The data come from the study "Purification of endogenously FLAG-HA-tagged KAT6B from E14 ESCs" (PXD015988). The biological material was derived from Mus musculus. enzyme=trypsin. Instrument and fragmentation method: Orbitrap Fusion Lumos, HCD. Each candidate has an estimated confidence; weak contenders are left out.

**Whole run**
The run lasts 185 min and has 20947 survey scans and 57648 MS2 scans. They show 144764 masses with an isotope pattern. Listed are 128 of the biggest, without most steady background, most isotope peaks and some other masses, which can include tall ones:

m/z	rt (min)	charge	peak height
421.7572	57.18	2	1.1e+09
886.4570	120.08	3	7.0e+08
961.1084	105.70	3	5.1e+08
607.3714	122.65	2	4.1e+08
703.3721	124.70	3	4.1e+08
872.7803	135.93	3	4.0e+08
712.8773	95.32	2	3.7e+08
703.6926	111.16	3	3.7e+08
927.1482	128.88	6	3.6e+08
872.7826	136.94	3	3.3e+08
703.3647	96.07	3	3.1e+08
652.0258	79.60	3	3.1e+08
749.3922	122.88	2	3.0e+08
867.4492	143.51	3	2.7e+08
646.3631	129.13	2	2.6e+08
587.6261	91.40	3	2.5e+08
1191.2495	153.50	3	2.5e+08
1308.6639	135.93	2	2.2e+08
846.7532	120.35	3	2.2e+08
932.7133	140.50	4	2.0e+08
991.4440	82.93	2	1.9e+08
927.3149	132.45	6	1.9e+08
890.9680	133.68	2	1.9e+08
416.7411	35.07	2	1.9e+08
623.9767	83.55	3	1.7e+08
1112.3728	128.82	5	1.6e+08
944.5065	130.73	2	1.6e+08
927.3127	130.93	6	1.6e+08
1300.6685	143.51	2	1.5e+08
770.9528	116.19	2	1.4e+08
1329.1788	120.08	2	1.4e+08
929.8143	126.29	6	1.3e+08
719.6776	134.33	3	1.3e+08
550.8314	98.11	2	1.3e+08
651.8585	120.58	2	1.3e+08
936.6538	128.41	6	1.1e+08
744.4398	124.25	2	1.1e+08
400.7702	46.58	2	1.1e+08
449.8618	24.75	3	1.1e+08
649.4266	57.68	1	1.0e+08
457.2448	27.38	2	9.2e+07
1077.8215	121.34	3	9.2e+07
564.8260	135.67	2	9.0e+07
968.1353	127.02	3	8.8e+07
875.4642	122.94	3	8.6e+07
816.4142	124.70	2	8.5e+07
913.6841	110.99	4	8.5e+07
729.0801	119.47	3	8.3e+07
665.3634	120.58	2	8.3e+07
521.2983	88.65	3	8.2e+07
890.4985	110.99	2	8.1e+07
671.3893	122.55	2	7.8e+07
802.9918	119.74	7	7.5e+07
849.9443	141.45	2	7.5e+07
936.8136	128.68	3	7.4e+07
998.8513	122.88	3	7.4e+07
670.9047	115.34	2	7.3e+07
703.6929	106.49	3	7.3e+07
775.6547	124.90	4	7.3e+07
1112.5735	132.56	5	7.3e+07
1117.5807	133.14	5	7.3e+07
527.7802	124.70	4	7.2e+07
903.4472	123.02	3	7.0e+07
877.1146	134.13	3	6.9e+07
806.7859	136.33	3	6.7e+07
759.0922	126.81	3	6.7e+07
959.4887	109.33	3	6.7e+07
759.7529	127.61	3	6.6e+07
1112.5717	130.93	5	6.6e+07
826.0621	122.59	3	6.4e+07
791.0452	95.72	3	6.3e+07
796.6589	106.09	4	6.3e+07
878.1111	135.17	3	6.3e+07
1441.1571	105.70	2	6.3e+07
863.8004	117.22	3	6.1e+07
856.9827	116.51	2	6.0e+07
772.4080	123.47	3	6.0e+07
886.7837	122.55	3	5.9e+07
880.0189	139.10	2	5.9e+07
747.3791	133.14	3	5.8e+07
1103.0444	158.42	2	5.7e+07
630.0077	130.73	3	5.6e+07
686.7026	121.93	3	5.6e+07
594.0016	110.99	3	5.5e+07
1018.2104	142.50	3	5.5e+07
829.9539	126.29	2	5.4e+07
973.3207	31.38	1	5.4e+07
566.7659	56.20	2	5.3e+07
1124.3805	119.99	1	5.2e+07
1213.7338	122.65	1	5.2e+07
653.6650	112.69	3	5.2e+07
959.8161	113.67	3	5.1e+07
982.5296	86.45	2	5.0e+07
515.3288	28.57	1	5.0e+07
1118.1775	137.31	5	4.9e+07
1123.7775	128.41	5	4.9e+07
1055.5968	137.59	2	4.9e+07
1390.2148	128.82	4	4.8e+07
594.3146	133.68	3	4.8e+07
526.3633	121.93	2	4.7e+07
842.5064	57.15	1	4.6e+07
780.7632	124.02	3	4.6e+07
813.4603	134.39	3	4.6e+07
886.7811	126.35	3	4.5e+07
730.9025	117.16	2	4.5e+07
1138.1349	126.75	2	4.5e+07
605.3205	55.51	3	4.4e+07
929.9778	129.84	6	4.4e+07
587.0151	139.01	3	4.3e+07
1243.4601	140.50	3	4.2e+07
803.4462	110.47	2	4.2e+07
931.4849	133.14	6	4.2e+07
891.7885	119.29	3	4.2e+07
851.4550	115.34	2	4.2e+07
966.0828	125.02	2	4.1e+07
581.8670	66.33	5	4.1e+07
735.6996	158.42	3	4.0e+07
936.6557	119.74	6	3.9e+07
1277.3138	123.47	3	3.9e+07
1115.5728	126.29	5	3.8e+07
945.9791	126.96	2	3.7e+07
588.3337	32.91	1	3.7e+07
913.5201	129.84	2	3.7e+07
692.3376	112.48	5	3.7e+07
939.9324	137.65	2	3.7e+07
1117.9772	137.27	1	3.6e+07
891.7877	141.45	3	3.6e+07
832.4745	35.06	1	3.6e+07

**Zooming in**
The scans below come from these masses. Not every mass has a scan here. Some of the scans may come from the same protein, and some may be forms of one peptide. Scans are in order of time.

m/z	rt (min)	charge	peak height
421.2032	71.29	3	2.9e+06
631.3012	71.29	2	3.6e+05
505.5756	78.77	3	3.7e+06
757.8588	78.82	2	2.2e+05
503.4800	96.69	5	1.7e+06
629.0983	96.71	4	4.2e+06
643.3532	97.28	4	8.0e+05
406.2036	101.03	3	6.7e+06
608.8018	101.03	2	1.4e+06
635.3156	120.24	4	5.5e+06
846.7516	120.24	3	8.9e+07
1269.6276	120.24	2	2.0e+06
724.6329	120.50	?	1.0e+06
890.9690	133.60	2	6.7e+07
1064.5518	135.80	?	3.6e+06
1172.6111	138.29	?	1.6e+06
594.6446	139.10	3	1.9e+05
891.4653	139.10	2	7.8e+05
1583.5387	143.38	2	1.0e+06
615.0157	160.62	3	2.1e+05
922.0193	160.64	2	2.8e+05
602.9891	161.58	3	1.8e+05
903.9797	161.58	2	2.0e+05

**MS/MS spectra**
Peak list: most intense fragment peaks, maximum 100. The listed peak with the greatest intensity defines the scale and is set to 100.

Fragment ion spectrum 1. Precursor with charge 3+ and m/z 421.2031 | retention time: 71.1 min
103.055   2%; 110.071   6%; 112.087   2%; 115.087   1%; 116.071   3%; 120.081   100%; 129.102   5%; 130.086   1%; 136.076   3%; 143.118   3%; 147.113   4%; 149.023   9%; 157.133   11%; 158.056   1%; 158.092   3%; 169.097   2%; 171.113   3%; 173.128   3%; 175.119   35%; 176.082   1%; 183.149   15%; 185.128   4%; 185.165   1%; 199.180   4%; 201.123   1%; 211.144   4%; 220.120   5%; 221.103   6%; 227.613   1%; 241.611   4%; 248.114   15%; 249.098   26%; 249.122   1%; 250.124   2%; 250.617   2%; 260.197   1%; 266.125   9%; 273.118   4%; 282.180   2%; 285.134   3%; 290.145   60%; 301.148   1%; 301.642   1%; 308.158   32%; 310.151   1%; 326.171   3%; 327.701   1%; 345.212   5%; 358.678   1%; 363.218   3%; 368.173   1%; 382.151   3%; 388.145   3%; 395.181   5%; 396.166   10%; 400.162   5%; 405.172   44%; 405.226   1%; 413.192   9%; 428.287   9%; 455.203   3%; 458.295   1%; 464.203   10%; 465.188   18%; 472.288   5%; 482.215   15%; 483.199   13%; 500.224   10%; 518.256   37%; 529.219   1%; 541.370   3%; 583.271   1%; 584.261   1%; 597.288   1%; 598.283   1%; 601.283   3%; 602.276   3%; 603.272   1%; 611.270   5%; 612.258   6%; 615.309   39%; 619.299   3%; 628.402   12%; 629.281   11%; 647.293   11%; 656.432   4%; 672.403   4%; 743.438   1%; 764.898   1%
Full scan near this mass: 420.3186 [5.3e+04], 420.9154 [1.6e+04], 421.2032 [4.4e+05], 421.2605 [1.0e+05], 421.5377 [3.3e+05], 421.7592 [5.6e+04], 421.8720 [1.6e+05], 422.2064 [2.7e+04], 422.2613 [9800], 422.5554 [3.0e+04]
Labelled peaks: y1 +R 175.119, y2 +D 290.145, y3 +D 405.172, y4 +L 518.256, y5 +P 615.309, y5++ 308.158, b2 +QH 266.125, b3 +F 413.192, b4 +S 500.224, b4++ 250.617, b5 +F 647.293, y1-NH3 158.092, y2-NH3 273.118, y3-NH3 388.145, y5-NH3 598.283, b2-H2O 248.114, b2-NH3 249.098, b3-H2O 395.181, b3-NH3 396.166, b4-H2O 482.215, b4-NH3 483.199, b4-H2O++ 241.611, b5-H2O 629.281, a5 619.299, internal PL-CO 183.149, internal PL 211.144, internal HF 285.134, internal PLD 326.171, imm. H 110.071, imm. R-NH3 112.087, imm. F 120.081
Best hit: QHFSFPLDDR
Probability correct: 99%
From: Myb-binding protein 1A (Mybbp1a, Q7TPV4)

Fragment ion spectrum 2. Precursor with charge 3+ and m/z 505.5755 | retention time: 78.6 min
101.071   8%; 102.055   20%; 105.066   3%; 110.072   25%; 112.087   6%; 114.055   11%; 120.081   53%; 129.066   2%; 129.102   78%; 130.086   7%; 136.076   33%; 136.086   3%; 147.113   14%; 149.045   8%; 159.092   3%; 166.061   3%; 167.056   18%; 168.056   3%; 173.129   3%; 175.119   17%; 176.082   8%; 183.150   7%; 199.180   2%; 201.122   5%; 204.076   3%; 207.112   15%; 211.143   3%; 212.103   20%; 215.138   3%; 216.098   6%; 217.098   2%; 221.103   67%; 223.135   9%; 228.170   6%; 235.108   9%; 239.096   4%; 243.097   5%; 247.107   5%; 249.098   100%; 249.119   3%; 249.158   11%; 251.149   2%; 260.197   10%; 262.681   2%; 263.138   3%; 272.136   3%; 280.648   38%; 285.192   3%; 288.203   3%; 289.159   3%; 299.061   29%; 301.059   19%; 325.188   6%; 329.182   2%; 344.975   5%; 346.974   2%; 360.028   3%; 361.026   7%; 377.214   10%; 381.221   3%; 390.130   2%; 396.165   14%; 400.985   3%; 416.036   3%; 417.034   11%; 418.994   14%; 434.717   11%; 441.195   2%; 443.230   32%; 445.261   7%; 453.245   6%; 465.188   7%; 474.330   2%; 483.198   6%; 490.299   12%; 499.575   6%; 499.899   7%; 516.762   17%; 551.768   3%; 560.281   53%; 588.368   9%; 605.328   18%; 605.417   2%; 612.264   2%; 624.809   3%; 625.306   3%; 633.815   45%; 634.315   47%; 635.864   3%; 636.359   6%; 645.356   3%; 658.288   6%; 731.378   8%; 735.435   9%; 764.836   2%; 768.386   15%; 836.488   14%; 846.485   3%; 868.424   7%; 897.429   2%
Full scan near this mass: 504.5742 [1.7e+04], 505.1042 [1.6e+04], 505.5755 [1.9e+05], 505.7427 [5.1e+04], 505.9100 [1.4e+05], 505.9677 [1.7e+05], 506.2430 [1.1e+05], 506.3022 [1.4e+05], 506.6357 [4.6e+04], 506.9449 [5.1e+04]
Labelled peaks: y1 +R 175.119, y2 +N 289.159, y3 +R 445.261, y3++ 223.135, y4++ +D 280.648, y7++ +PLD 443.230, y8++ +F 516.762, y10++ +FS 633.815, b2 +[-17.0265]-QH 249.098, b3 +F 396.165, b4 +S 483.198, y2-NH3 272.136, y5-NH3 658.288, y7-NH3 868.424, y7-NH3++ 434.717, y9-NH3++ 551.768, y10-H2O++ 624.809, y10-NH3++ 625.306, b4-H2O 465.188, a2 221.103, parent-H2O+++ 499.575, parent-NH3+++ 499.899, internal PL-CO 183.150, internal FS-CO 207.112, internal PL 211.143, internal FS-H2O 217.098, internal FS 235.108, internal PLDD 441.195, imm. Q 101.071, imm. H 110.072, imm. R-NH3 112.087, imm. F 120.081, y10++ iso1 634.315
Best hit: [-17.0265]-QHFSFPLDDRNR
Probability correct: 99%
From: Myb-binding protein 1A (Mybbp1a, Q7TPV4)

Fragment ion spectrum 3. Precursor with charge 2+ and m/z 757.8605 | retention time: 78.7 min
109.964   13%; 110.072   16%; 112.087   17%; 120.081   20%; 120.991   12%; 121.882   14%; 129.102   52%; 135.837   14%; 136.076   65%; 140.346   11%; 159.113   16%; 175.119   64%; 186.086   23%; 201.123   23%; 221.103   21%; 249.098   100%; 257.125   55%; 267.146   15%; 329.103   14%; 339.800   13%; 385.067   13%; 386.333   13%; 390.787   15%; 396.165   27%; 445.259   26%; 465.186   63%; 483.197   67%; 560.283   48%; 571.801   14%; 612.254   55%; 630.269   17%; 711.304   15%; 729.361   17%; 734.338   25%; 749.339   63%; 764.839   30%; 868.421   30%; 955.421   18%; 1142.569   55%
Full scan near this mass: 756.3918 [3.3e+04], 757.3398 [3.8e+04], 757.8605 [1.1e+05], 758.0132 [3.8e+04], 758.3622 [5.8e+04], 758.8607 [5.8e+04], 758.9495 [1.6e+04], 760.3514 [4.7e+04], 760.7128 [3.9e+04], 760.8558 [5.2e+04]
The same neutral mass as scan 2, in a different charge state and at about the same time. Recurring here: scan 2's b2, b3, b4, y1 and y3.
Labelled peaks: y1 +R 175.119, y3 +RN 445.259, y4 +D 560.283, b2 +[-17.0265]-QH 249.098, b3 +F 396.165, b4 +S 483.197, b5 +F 630.269, b8 +PLD 955.421, y7-NH3 868.421, b4-H2O 465.186, b5-H2O 612.254, a2 221.103, parent-NH3++ 749.339, imm. H 110.072, imm. R-NH3 112.087, imm. F 120.081
Best hit: [-17.0265]-QHFSFPLDDRNR
Probability correct: 99%
From: Myb-binding protein 1A (Mybbp1a, Q7TPV4)

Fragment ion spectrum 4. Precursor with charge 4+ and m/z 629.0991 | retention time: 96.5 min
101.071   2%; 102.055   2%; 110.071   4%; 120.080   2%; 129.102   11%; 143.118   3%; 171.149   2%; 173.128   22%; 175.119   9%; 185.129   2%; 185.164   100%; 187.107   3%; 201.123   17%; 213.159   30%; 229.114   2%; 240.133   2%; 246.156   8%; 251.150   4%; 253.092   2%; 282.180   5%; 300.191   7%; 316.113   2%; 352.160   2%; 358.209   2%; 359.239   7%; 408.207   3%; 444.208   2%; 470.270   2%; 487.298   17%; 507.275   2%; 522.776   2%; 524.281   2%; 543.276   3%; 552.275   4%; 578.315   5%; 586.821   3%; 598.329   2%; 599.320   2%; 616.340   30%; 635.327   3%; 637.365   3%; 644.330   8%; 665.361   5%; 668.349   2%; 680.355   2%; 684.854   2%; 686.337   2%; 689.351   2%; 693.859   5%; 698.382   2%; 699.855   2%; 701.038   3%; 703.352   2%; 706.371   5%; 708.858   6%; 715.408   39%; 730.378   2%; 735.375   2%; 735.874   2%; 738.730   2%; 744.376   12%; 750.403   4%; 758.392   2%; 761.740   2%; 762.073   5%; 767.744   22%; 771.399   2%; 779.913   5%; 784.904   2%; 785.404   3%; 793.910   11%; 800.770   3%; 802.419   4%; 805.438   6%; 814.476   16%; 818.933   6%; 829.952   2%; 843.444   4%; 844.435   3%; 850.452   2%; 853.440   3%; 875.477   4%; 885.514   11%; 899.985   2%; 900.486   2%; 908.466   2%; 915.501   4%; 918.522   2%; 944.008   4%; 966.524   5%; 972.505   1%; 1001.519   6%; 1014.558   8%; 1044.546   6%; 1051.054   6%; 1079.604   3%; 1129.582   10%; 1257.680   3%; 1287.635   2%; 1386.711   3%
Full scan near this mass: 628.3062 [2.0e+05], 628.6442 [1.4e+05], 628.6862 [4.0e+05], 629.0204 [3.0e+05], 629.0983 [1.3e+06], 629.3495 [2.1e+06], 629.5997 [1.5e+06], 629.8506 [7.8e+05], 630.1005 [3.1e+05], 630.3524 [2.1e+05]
Labelled peaks: y1 +R 175.119, y2 +A 246.156, y3 +I 359.239, y4 +Q 487.298, y5 +E 616.340, y6 +V 715.408, y6++ 358.209, y7 +V 814.476, y8 +A 885.514, y10 +DE 1129.582, y11 +K 1257.680, y12 +E 1386.711, y12++ 693.859, y14++ +HL 818.933, y15++ +L 875.477, y16++ +H 944.008, y17++ +D 1001.519, y18++ +V 1051.054, y18+++ 701.038, y19+++ +L 738.730, y20+++ +S 767.744, y21+++ +V 800.770, b2 +LV 213.159, b3 +S 300.191, b15++ 850.452, b16++ +V 899.985, y4-NH3 470.270, y5-H2O 598.329, y6-NH3 698.382, y12-H2O++ 684.854, b3-H2O 282.180, a2 185.164, internal SL-CO 173.128, internal IA 185.129, internal VS 187.107, internal SL 201.123, internal HL 251.150, internal DH 253.092, internal DEA 316.113, internal VDH 352.160, internal KDEA 444.208, imm. Q 101.071, imm. E 102.055, imm. H 110.071, b16++ iso1 900.486
Best hit: LVSLVDHLHLEKDEAVVEQIAR
Probability correct: 99%
From: Myb-binding protein 1A (Mybbp1a, Q7TPV4)

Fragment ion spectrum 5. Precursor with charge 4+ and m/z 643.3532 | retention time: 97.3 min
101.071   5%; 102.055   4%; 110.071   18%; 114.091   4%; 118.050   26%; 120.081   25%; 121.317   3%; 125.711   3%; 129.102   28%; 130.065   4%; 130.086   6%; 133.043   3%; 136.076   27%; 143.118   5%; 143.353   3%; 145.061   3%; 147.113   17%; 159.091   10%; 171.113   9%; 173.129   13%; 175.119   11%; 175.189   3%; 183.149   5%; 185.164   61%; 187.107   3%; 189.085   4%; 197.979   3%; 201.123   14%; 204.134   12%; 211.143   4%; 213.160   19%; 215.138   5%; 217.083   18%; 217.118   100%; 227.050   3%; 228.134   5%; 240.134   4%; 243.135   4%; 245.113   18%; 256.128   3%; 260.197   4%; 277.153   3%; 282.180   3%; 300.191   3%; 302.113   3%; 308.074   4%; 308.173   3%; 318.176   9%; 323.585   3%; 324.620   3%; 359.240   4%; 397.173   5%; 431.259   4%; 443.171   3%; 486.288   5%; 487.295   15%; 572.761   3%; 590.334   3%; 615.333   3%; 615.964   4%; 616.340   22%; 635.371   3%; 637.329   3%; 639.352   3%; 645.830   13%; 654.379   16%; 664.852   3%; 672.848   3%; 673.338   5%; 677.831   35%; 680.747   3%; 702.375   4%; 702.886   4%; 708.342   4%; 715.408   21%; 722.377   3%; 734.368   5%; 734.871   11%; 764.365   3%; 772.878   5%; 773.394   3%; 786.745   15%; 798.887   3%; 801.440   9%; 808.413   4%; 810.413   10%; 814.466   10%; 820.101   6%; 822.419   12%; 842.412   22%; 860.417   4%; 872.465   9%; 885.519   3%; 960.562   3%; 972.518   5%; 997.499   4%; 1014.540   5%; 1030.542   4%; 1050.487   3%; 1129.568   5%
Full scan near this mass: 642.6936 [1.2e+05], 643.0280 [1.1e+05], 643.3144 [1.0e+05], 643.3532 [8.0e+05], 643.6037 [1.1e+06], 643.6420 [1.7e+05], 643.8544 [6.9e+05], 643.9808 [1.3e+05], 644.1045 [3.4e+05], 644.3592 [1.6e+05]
Labelled peaks: y1 +R 175.119, y3 +IA 359.240, y4 +Q 487.295, y5 +E 616.340, y6 +V 715.408, y7 +V 814.466, y8 +A 885.519, y9 +E 1014.540, y10 +D 1129.568, y12++ +EK[+57.0215] 722.377, y16++ 972.518, y20+++ 786.745, b2 +LV 213.160, b3 +S 300.191, b3-H2O 282.180, a2 185.164, imm. Q 101.071, imm. E 102.055, imm. H 110.071
Best hit: LVSLVDHLHLEK[+57.0215]DEAVVEQIAR
Probability correct: 40%
Other possibilities: LVSLVDHLH[+57.0215]LEKDEAVVEQIAR (prob. 10%); LVSLVDH[+57.0215]LHLEKDEAVVEQIAR (prob. 10%); LVSLVDHLHLE[+57.0215]KDEAVVEQIAR (prob. 10%)
From: Myb-binding protein 1A (Mybbp1a, Q7TPV4), if the peptide is right

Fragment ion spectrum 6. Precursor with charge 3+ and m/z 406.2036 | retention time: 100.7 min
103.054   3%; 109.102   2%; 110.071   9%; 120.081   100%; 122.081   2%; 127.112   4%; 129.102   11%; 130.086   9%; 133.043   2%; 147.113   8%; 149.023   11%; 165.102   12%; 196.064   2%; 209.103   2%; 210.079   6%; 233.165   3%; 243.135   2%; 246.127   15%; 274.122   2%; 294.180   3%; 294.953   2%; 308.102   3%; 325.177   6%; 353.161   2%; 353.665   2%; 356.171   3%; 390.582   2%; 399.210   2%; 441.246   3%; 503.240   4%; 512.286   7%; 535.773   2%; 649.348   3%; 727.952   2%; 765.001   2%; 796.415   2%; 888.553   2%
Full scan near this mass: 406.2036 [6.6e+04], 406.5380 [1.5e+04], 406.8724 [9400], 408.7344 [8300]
Labelled peaks: y1 +K 147.113, y2 +F 294.180, y3 +F 441.246, y4 +A 512.286, y5 +H 649.348, y5++ 325.177, y6 +F 796.415, b2 +FC[+57.0215] 308.102, b5++ +LFH 353.161, y1-H2O 129.102, y1-NH3 130.086, internal HA 209.103, internal C[+57.0215]L-CO 246.127, internal C[+57.0215]L 274.122, internal FHA 356.171, internal FHAF 503.240, imm. H 110.071, imm. F 120.081, imm. C(cam) 133.043
Best hit: FC[+57.0215]LFHAFFK
Probability correct: 99%
From: Myb-binding protein 1A (Mybbp1a, Q7TPV4)

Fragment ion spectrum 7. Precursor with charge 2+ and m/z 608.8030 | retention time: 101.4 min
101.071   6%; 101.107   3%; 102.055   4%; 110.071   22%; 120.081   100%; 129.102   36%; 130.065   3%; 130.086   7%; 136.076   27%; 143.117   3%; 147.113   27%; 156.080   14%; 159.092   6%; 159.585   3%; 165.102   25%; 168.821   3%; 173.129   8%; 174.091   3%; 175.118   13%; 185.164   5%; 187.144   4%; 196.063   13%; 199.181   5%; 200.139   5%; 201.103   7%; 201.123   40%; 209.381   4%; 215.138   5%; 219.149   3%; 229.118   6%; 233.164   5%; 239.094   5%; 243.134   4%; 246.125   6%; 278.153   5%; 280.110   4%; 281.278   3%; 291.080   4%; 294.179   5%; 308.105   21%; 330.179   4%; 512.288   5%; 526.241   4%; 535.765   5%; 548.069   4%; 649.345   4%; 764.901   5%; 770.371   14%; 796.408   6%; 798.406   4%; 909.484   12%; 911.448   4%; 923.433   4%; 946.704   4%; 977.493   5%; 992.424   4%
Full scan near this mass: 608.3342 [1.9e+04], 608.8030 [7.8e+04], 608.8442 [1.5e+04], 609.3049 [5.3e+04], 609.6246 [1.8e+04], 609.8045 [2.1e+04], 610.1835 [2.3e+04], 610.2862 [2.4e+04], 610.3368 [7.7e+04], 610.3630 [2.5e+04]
The same neutral mass as scan 6, at another charge. The peaks in common include scan 6's b2, y1, y2, y4, y5 and y6.
Labelled peaks: y1 +K 147.113, y2 +F 294.179, y4 +AF 512.288, y5 +H 649.345, y6 +F 796.408, y7 +L 909.484, b2 +FC[+57.0215] 308.105, b7 923.433, y1-H2O 129.102, y1-NH3 130.086, a2 280.110, imm. K 101.107, imm. H 110.071, imm. F 120.081
Best hit: FC[+57.0215]LFHAFFK
Probability correct: 99%
From: Myb-binding protein 1A (Mybbp1a, Q7TPV4)

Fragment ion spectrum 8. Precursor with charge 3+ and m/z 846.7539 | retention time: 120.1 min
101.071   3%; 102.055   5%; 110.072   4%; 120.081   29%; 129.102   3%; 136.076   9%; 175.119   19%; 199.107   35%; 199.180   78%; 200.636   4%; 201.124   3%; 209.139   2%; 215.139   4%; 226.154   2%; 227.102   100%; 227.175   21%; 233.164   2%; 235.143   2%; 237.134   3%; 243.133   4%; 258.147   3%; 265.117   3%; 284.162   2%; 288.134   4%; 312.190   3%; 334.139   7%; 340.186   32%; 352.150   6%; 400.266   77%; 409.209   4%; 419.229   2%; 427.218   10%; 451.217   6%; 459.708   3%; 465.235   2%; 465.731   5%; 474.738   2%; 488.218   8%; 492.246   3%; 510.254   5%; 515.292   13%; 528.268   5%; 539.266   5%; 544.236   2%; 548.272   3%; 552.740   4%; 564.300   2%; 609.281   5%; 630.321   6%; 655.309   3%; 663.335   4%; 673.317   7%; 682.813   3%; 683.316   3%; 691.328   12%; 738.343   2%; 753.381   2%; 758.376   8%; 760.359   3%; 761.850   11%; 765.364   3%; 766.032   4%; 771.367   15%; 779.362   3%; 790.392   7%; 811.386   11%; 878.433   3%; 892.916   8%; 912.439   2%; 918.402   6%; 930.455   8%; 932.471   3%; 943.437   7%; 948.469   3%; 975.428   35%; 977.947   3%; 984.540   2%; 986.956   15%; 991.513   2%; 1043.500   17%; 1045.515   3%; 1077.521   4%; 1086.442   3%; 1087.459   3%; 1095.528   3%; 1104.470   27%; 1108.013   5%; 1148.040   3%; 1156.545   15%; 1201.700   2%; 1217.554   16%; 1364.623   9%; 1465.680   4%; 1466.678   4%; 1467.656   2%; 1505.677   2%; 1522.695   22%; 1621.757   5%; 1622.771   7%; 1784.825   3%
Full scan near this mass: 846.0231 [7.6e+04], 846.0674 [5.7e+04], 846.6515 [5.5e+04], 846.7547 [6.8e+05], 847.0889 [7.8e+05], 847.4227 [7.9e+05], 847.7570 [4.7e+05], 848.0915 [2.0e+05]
Labelled peaks: y1 +R 175.119, y3 +PK 400.266, y3++ 200.636, y4 +D 515.292, y4++ 258.147, y5 +D 630.321, y6 +Q 758.376, y7 +C[+57.0215] 918.402, y7++ 459.708, y8 +G 975.428, y8++ 488.218, y9 +E 1104.470, y9++ 552.740, y10 +L 1217.554, y10++ 609.281, y11 +F 1364.623, y11++ 682.813, y12 +T 1465.680, y13 +G 1522.695, y13++ 761.850, y14 +V 1621.757, y14++ 811.386, y15 +Y 1784.825, y15++ 892.916, y16++ +T 943.437, y17++ +S 986.956, y18++ +I 1043.500, y19++ +E 1108.013, y20++ +P 1156.545, y20+++ 771.367, b2 +II 227.175, y13-NH3 1505.677, y17-H2O++ 977.947, y20-NH3++ 1148.040, a2 199.180, internal PE-CO 199.107, internal IS 201.124, internal EI-CO 215.139, internal PK 226.154, internal PE 227.102, internal EI 243.133, internal TY 265.117, internal STY-H2O 334.139, internal IPE 340.186, internal STY 352.150, internal GTFL 419.229, internal PEIS 427.218, internal STYV 451.217, internal ISTY 465.235, internal PEIST 528.268, internal PEISTY 691.328, imm. Q 101.071, imm. E 102.055, imm. F 120.081, imm. Y 136.076, y11++ iso1 683.316, y12 iso1 1466.678, y14 iso1 1622.771
Best hit: IIPEISTYVGTFLEGC[+57.0215]QDDPKR
Probability correct: 99%
From: Myb-binding protein 1A (Mybbp1a, Q7TPV4)

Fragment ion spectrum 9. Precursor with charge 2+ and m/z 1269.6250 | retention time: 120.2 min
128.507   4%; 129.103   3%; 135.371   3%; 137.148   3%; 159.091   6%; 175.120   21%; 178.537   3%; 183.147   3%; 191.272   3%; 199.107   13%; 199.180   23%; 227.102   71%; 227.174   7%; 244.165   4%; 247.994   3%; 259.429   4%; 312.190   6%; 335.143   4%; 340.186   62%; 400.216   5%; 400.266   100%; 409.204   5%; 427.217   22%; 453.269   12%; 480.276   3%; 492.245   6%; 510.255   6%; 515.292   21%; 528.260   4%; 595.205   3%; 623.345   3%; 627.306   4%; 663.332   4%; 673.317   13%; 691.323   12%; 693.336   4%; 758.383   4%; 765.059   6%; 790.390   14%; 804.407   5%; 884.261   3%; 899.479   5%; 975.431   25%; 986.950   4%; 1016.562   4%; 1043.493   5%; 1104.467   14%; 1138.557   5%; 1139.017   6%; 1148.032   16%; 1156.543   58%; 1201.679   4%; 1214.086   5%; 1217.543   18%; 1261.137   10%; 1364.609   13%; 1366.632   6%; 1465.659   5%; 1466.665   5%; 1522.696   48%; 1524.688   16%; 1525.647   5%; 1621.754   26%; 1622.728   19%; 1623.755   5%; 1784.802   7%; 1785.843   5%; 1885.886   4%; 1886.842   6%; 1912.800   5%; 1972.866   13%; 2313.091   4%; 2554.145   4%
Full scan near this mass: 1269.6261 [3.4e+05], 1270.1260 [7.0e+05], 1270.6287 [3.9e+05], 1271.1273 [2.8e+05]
The same neutral mass as scan 8, in a different charge state and at about the same time. The peaks in common include that scan's y11, y12, y13, y14, y15, y17++, y18++ and y20++.
Labelled peaks: y1 +R 175.120, y3 +PK 400.266, y4 +D 515.292, y6 +QD 758.383, y8 +GC[+57.0215] 975.431, y9 +E 1104.467, y10 +L 1217.543, y11 +F 1364.609, y12 +T 1465.659, y13 +G 1522.696, y14 +V 1621.754, y15 +Y 1784.802, y16 +T 1885.886, y17++ +S 986.950, y18++ +I 1043.493, y20++ +PE 1156.543, b2 +II 227.174, b4 +PE 453.269, b9 1016.562, y20-NH3++ 1148.032, b8-H2O 899.479, a2 199.180, parent-NH3++ 1261.137, internal PE-CO 199.107, internal PE 227.102, internal IPE 340.186, internal PEIS 427.217, internal PEIST 528.260, internal PEISTY 691.323, y12 iso1 1466.665
Best hit: IIPEISTYVGTFLEGC[+57.0215]QDDPKR
Probability correct: 99%
From: Myb-binding protein 1A (Mybbp1a, Q7TPV4)

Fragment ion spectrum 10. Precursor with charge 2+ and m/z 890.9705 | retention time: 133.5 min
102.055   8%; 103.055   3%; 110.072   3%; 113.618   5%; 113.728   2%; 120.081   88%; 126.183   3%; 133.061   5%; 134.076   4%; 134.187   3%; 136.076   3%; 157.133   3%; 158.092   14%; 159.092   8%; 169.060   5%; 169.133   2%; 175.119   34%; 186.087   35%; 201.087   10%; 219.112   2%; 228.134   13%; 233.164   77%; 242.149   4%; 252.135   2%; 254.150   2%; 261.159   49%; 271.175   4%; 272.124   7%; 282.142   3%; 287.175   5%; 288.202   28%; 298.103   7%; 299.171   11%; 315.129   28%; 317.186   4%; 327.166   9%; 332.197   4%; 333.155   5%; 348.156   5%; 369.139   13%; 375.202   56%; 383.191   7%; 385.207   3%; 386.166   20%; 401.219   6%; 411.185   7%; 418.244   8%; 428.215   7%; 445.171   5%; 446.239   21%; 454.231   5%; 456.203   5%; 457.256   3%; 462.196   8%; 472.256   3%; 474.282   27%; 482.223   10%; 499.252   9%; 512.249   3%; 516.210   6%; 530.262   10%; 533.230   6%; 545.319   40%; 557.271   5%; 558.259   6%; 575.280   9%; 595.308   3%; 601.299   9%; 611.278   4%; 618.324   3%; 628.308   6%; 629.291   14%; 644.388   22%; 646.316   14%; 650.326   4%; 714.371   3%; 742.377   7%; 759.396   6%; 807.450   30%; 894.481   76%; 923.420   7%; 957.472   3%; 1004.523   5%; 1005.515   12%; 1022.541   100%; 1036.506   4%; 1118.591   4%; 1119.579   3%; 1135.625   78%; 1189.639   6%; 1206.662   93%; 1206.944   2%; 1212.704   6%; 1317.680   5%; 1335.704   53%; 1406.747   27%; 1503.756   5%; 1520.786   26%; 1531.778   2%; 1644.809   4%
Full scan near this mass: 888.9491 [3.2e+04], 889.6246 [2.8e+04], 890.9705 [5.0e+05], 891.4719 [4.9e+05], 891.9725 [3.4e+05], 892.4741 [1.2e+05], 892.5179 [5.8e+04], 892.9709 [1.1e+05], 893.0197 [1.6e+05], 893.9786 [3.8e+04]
Labelled peaks: y1 +R 175.119, y2 +L 288.202, y3 +W 474.282, y4 +A 545.319, y5 +V 644.388, y6 +Y 807.450, y7 +S 894.481, y8 +Q 1022.541, y9 +L 1135.625, y10 +A 1206.662, y11 +E 1335.704, y12 +A 1406.747, y13 +N 1520.786, b2 +FL 261.159, b3 +N 375.202, b4 +A 446.239, b5 +E 575.280, b6 +A 646.316, b7 +L 759.396, y1-NH3 158.092, y2-NH3 271.175, y3-NH3 457.256, y8-H2O 1004.523, y8-NH3 1005.515, y9-NH3 1118.591, y10-NH3 1189.639, y13-NH3 1503.756, b5-H2O 557.271, b5-NH3 558.259, b6-H2O 628.308, b6-NH3 629.291, b7-NH3 742.377, b9-NH3 957.472, a2 233.164, a4 418.244, a6 618.324, internal NA 186.087, internal AE 201.087, internal LN 228.134, internal LQ 242.149, internal AEA 272.124, internal LNA 299.171, internal NAE 315.129, internal AEAL 385.207, internal NAEA 386.166, internal LNAE 428.215, imm. E 102.055, imm. F 120.081, imm. Y 136.076, imm. W 159.092
Best hit: FLNAEALQSYVAWLR
Probability correct: 99%
From: Myb-binding protein 1A (Mybbp1a, Q7TPV4)

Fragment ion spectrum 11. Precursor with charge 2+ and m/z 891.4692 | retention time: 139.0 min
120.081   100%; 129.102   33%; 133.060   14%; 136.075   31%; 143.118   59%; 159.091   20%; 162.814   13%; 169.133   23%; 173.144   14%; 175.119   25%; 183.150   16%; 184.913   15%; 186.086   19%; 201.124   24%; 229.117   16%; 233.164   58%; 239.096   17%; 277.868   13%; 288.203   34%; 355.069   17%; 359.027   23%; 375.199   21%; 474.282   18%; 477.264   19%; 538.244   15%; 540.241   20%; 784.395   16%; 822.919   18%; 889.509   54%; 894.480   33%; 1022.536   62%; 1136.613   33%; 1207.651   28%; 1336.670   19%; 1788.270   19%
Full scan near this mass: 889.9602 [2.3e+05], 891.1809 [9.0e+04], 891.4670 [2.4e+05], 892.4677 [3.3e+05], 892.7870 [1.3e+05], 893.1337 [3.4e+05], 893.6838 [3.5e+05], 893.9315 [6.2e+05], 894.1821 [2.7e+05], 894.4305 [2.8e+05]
Labelled peaks: y1 +R 175.119, y2 +L 288.203, y3 +W 474.282, y7 894.480, y9 +LQ[+0.9840] 1136.613, y10 +A 1207.651, y11 +E 1336.670, b3 +FLN 375.199, a2 233.164, internal NA 186.086, imm. F 120.081, imm. Y 136.075, imm. W 159.091
Best hit: FLNAEALQ[+0.9840]SYVAWLR
Probability correct: 25%
Other possibilities: FLNAEALQSYVAWLR as its M+1 isotope (prob. 5%)
From: Myb-binding protein 1A (Mybbp1a, Q7TPV4), if the peptide is right

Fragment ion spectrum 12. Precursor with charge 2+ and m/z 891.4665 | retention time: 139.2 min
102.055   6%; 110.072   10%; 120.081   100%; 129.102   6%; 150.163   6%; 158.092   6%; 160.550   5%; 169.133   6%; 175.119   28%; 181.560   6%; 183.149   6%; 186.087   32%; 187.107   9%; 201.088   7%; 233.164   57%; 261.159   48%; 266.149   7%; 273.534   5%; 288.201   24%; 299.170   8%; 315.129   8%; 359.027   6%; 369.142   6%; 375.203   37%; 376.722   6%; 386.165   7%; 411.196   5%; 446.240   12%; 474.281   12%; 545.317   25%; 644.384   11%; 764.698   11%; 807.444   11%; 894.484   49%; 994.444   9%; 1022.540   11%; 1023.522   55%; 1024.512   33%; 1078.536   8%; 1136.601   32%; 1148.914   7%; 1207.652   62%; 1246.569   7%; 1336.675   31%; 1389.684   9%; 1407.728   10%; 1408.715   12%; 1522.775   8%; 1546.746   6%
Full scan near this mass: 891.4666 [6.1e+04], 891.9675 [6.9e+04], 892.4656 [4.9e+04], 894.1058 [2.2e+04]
Relative to scan 10, the neutral mass is about 0.99 Da heavier. The peaks in common include that scan's b4, y1, y2, y3, y4, y5, y6 and y7. Moved by the same mass: scan 10's y8 to 1023.522, y9 to 1136.601, y10 to 1207.652, y11 to 1336.675, y12 to 1407.728.
Labelled peaks: y1 +R 175.119, y2 +L 288.201, y3 +W 474.281, y4 +A 545.317, y5 +V 644.384, y6 +Y 807.444, y7 +S 894.484, y8 +Q[+0.9840] 1023.522, y9 +L 1136.601, y10 +A 1207.652, y11 +E 1336.675, y12 +A 1407.728, b2 +FL 261.159, b3 +N 375.203, b4 +A 446.240, y1-NH3 158.092, a2 233.164, internal NA 186.087, internal AE 201.088, internal LNA 299.170, internal NAE 315.129, internal NAEA 386.165, imm. E 102.055, imm. F 120.081
Best hit: FLNAEALQ[+0.9840]SYVAWLR
Probability correct: 99%
From: Myb-binding protein 1A (Mybbp1a, Q7TPV4)

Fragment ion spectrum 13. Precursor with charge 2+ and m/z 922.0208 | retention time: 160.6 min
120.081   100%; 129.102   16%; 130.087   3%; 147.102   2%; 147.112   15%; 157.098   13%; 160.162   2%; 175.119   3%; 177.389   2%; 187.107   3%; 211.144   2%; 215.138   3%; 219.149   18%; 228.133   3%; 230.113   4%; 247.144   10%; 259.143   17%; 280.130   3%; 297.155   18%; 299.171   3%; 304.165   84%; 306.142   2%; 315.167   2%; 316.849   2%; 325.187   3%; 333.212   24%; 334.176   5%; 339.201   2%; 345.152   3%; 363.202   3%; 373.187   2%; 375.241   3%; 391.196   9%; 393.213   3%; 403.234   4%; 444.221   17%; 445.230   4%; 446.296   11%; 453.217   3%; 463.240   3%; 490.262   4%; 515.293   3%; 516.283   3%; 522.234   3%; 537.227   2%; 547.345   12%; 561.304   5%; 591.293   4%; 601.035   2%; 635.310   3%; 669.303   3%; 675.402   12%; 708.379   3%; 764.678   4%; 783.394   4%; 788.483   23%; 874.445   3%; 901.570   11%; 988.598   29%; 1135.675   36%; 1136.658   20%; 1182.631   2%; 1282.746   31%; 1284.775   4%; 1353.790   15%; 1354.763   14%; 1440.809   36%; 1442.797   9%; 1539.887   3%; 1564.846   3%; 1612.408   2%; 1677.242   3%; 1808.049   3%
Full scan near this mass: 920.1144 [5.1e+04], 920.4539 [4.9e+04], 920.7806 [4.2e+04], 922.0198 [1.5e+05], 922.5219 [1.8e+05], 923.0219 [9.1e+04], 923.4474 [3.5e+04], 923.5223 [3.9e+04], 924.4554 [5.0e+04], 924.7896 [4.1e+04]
Labelled peaks: y1 +K 147.112, y3 +SV 333.212, y4 +L 446.296, y5 +T 547.345, y6 +Q 675.402, y7 +L 788.483, y8 +L 901.570, y9 +S 988.598, y10 +F 1135.675, y11 +F 1282.746, y12 +A 1353.790, y13 +S 1440.809, y14 +V 1539.887, b2 +GV 157.098, b3 +F 304.165, b4 +V 403.234, b5 +S 490.262, b6 +A 561.304, b7 +F 708.379, y1-NH3 130.087, a2 129.102, a4 375.241, internal VS 187.107, internal TL 215.138, internal VF-CO 219.149, internal QT 230.113, internal VF 247.144, internal SAF 306.142, internal FVS 334.176, imm. F 120.081
Best hit: GVFVSAFFSLLQTLSVK
Probability correct: 99%
From: Myb-binding protein 1A (Mybbp1a, Q7TPV4)

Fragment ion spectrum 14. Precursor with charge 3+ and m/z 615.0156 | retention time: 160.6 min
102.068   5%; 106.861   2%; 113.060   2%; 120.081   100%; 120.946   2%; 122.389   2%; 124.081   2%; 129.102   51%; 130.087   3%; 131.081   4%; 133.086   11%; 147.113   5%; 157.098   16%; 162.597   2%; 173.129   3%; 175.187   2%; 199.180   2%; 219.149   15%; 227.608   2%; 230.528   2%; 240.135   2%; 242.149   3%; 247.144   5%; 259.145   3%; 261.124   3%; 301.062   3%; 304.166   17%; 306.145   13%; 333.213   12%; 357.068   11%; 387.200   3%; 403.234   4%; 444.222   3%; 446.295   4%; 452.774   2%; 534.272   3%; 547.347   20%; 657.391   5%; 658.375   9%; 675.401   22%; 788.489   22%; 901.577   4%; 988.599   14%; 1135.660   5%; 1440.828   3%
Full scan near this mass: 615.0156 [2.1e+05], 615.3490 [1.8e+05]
The same neutral mass as scan 13, at another charge and at about the same time. The peaks in common include scan 13's y4, y5, y6, y7, y8, y9, y10 and y13.
Labelled peaks: y1 +K 147.113, y3 +SV 333.213, y4 +L 446.295, y5 +T 547.347, y6 +Q 675.401, y7 +L 788.489, y8 +L 901.577, y9 +S 988.599, y10 +F 1135.660, y13 +SAF 1440.828, b2 +GV 157.098, b3 +F 304.166, b4 +V 403.234, y1-NH3 130.087, y6-H2O 657.391, y6-NH3 658.375, a2 129.102, internal VF-CO 219.149, internal LQ 242.149, internal VF 247.144, internal SAF 306.145, imm. F 120.081
Best hit: GVFVSAFFSLLQTLSVK
Probability correct: 99%
From: Myb-binding protein 1A (Mybbp1a, Q7TPV4)

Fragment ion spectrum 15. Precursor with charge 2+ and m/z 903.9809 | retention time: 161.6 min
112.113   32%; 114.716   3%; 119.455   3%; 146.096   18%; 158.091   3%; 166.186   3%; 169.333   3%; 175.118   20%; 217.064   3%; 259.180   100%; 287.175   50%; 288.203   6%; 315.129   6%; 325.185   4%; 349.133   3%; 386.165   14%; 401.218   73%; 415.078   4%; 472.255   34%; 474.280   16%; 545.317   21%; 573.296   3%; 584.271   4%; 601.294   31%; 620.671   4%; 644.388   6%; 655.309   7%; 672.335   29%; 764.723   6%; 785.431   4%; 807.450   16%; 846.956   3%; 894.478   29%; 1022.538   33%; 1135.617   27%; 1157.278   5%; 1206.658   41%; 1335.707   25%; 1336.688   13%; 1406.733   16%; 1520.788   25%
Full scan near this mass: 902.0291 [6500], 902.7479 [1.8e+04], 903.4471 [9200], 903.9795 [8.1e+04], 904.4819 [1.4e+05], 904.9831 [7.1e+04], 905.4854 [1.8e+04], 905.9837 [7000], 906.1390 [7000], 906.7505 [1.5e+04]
Relative to scan 10, the neutral mass is about 26.02 Da heavier. Shared peaks include that scan's y6, y7, y8, y9, y10, y11, y12 and y13. Shifted by that mass: that scan's b2 to 287.175, b3 to 401.218, b4 to 472.255, b5 to 601.294, b6 to 672.335.
Labelled peaks: y1 +R 175.118, y2 +L 288.203, y3 +W 474.280, y4 +A 545.317, y5 +V 644.388, y6 +Y 807.450, y7 +S 894.478, y8 +Q 1022.538, y9 +L 1135.617, y10 +A 1206.658, y11 +E 1335.707, y12 +A 1406.733, y13 +N 1520.788, b2 +[+26.0157]-FL 287.175, b3 +N 401.218, b4 +A 472.255, b5 +E 601.294, b6 +A 672.335, b7 +L 785.431, y1-NH3 158.091, b5-NH3 584.271, b6-NH3 655.309, a1 146.096, a2 259.180, internal NAE 315.129, internal NAEA 386.165
Best hit: [+26.0157]-FLNAEALQSYVAWLR
Probability correct: 75%
From: Myb-binding protein 1A (Mybbp1a, Q7TPV4), if the peptide is right

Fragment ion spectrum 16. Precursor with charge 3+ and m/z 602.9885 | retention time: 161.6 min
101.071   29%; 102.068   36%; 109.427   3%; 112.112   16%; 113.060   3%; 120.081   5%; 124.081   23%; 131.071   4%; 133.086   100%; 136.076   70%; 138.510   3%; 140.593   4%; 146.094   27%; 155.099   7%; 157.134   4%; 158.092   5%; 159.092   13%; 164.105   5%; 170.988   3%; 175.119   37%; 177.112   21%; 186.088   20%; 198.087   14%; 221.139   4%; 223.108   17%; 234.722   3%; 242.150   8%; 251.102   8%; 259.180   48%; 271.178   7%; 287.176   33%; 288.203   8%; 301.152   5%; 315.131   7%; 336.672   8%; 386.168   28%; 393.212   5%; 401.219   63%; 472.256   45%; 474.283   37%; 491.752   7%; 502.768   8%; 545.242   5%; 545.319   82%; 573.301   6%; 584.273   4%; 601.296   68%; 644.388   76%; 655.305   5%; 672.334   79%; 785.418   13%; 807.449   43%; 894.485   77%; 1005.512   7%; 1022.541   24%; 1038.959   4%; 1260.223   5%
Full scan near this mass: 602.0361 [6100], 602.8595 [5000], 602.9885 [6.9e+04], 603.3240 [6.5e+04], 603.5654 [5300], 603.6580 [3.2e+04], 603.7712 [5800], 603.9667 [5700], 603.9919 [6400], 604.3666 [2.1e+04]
Against scan 10, this peptide measures about 26.02 Da heavier. Recurring here: scan 10's y1, y2, y3, y4, y5, y6, y7 and y8. Moved by the same mass: scan 10's b2 to 287.176, b3 to 401.219, b4 to 472.256, b5 to 601.296, b6 to 672.334.
Labelled peaks: y1 +R 175.119, y2 +L 288.203, y3 +W 474.283, y4 +A 545.319, y5 +V 644.388, y6 +Y 807.449, y7 +S 894.485, y8 +Q 1022.541, b2 +[+26.0157]-FL 287.176, b3 +N 401.219, b4 +A 472.256, b5 +E 601.296, b6 +A 672.334, b7 +L 785.418, y1-NH3 158.092, y2-NH3 271.178, y8-NH3 1005.512, y8-H2O++ 502.768, b5-NH3 584.273, b6-NH3 655.305, a1 146.094, a2 259.180, a5 573.301, internal NA 186.088, internal SY-CO 223.108, internal LQ 242.150, internal SY 251.102, internal NAE 315.131, internal NAEA 386.168, imm. Q 101.071, imm. F 120.081, imm. Y 136.076, imm. W 159.092
Best hit: [+26.0157]-FLNAEALQSYVAWLR
Probability correct: 85%
From: Myb-binding protein 1A (Mybbp1a, Q7TPV4)

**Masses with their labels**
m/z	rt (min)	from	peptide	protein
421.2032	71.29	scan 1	QHFSFPLDDR	Mybbp1a
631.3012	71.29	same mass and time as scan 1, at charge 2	QHFSFPLDDR	Mybbp1a
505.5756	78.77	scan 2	[-17.0265]-QHFSFPLDDRNR	Mybbp1a
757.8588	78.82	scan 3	[-17.0265]-QHFSFPLDDRNR	Mybbp1a
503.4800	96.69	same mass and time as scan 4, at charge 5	LVSLVDHLHLEKDEAVVEQIAR	Mybbp1a
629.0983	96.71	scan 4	LVSLVDHLHLEKDEAVVEQIAR	Mybbp1a
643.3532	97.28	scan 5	LVSLVDHLHLEK[+57.0215]DEAVVEQIAR (only a guess)	Mybbp1a, if the peptide is right
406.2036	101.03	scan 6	FC[+57.0215]LFHAFFK	Mybbp1a
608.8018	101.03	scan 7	FC[+57.0215]LFHAFFK	Mybbp1a
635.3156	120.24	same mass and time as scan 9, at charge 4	IIPEISTYVGTFLEGC[+57.0215]QDDPKR	Mybbp1a
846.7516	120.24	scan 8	IIPEISTYVGTFLEGC[+57.0215]QDDPKR	Mybbp1a
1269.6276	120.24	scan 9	IIPEISTYVGTFLEGC[+57.0215]QDDPKR	Mybbp1a
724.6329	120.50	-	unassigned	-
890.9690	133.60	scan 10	FLNAEALQSYVAWLR	Mybbp1a
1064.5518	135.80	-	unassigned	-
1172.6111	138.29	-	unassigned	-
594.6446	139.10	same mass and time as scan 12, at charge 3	FLNAEALQ[+0.9840]SYVAWLR	Mybbp1a
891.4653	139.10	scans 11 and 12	FLNAEALQ[+0.9840]SYVAWLR	Mybbp1a
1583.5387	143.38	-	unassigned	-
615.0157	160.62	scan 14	GVFVSAFFSLLQTLSVK	Mybbp1a
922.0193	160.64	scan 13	GVFVSAFFSLLQTLSVK	Mybbp1a
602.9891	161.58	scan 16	[+26.0157]-FLNAEALQSYVAWLR	Mybbp1a
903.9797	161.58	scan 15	[+26.0157]-FLNAEALQSYVAWLR (uncertain)	Mybbp1a, if the peptide is right

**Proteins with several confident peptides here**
- Scans 1, 2, 3, 4, 6, 7, 8, 9, 10, 12, 13, 14 and 16: 7 peptides of Myb-binding protein 1A (Mybbp1a, Q7TPV4). These scans cover residues 346-367, 395-409, 454-484 and 497-525 of its 1344 residues. Scans 5, 11 and 15 may belong here too.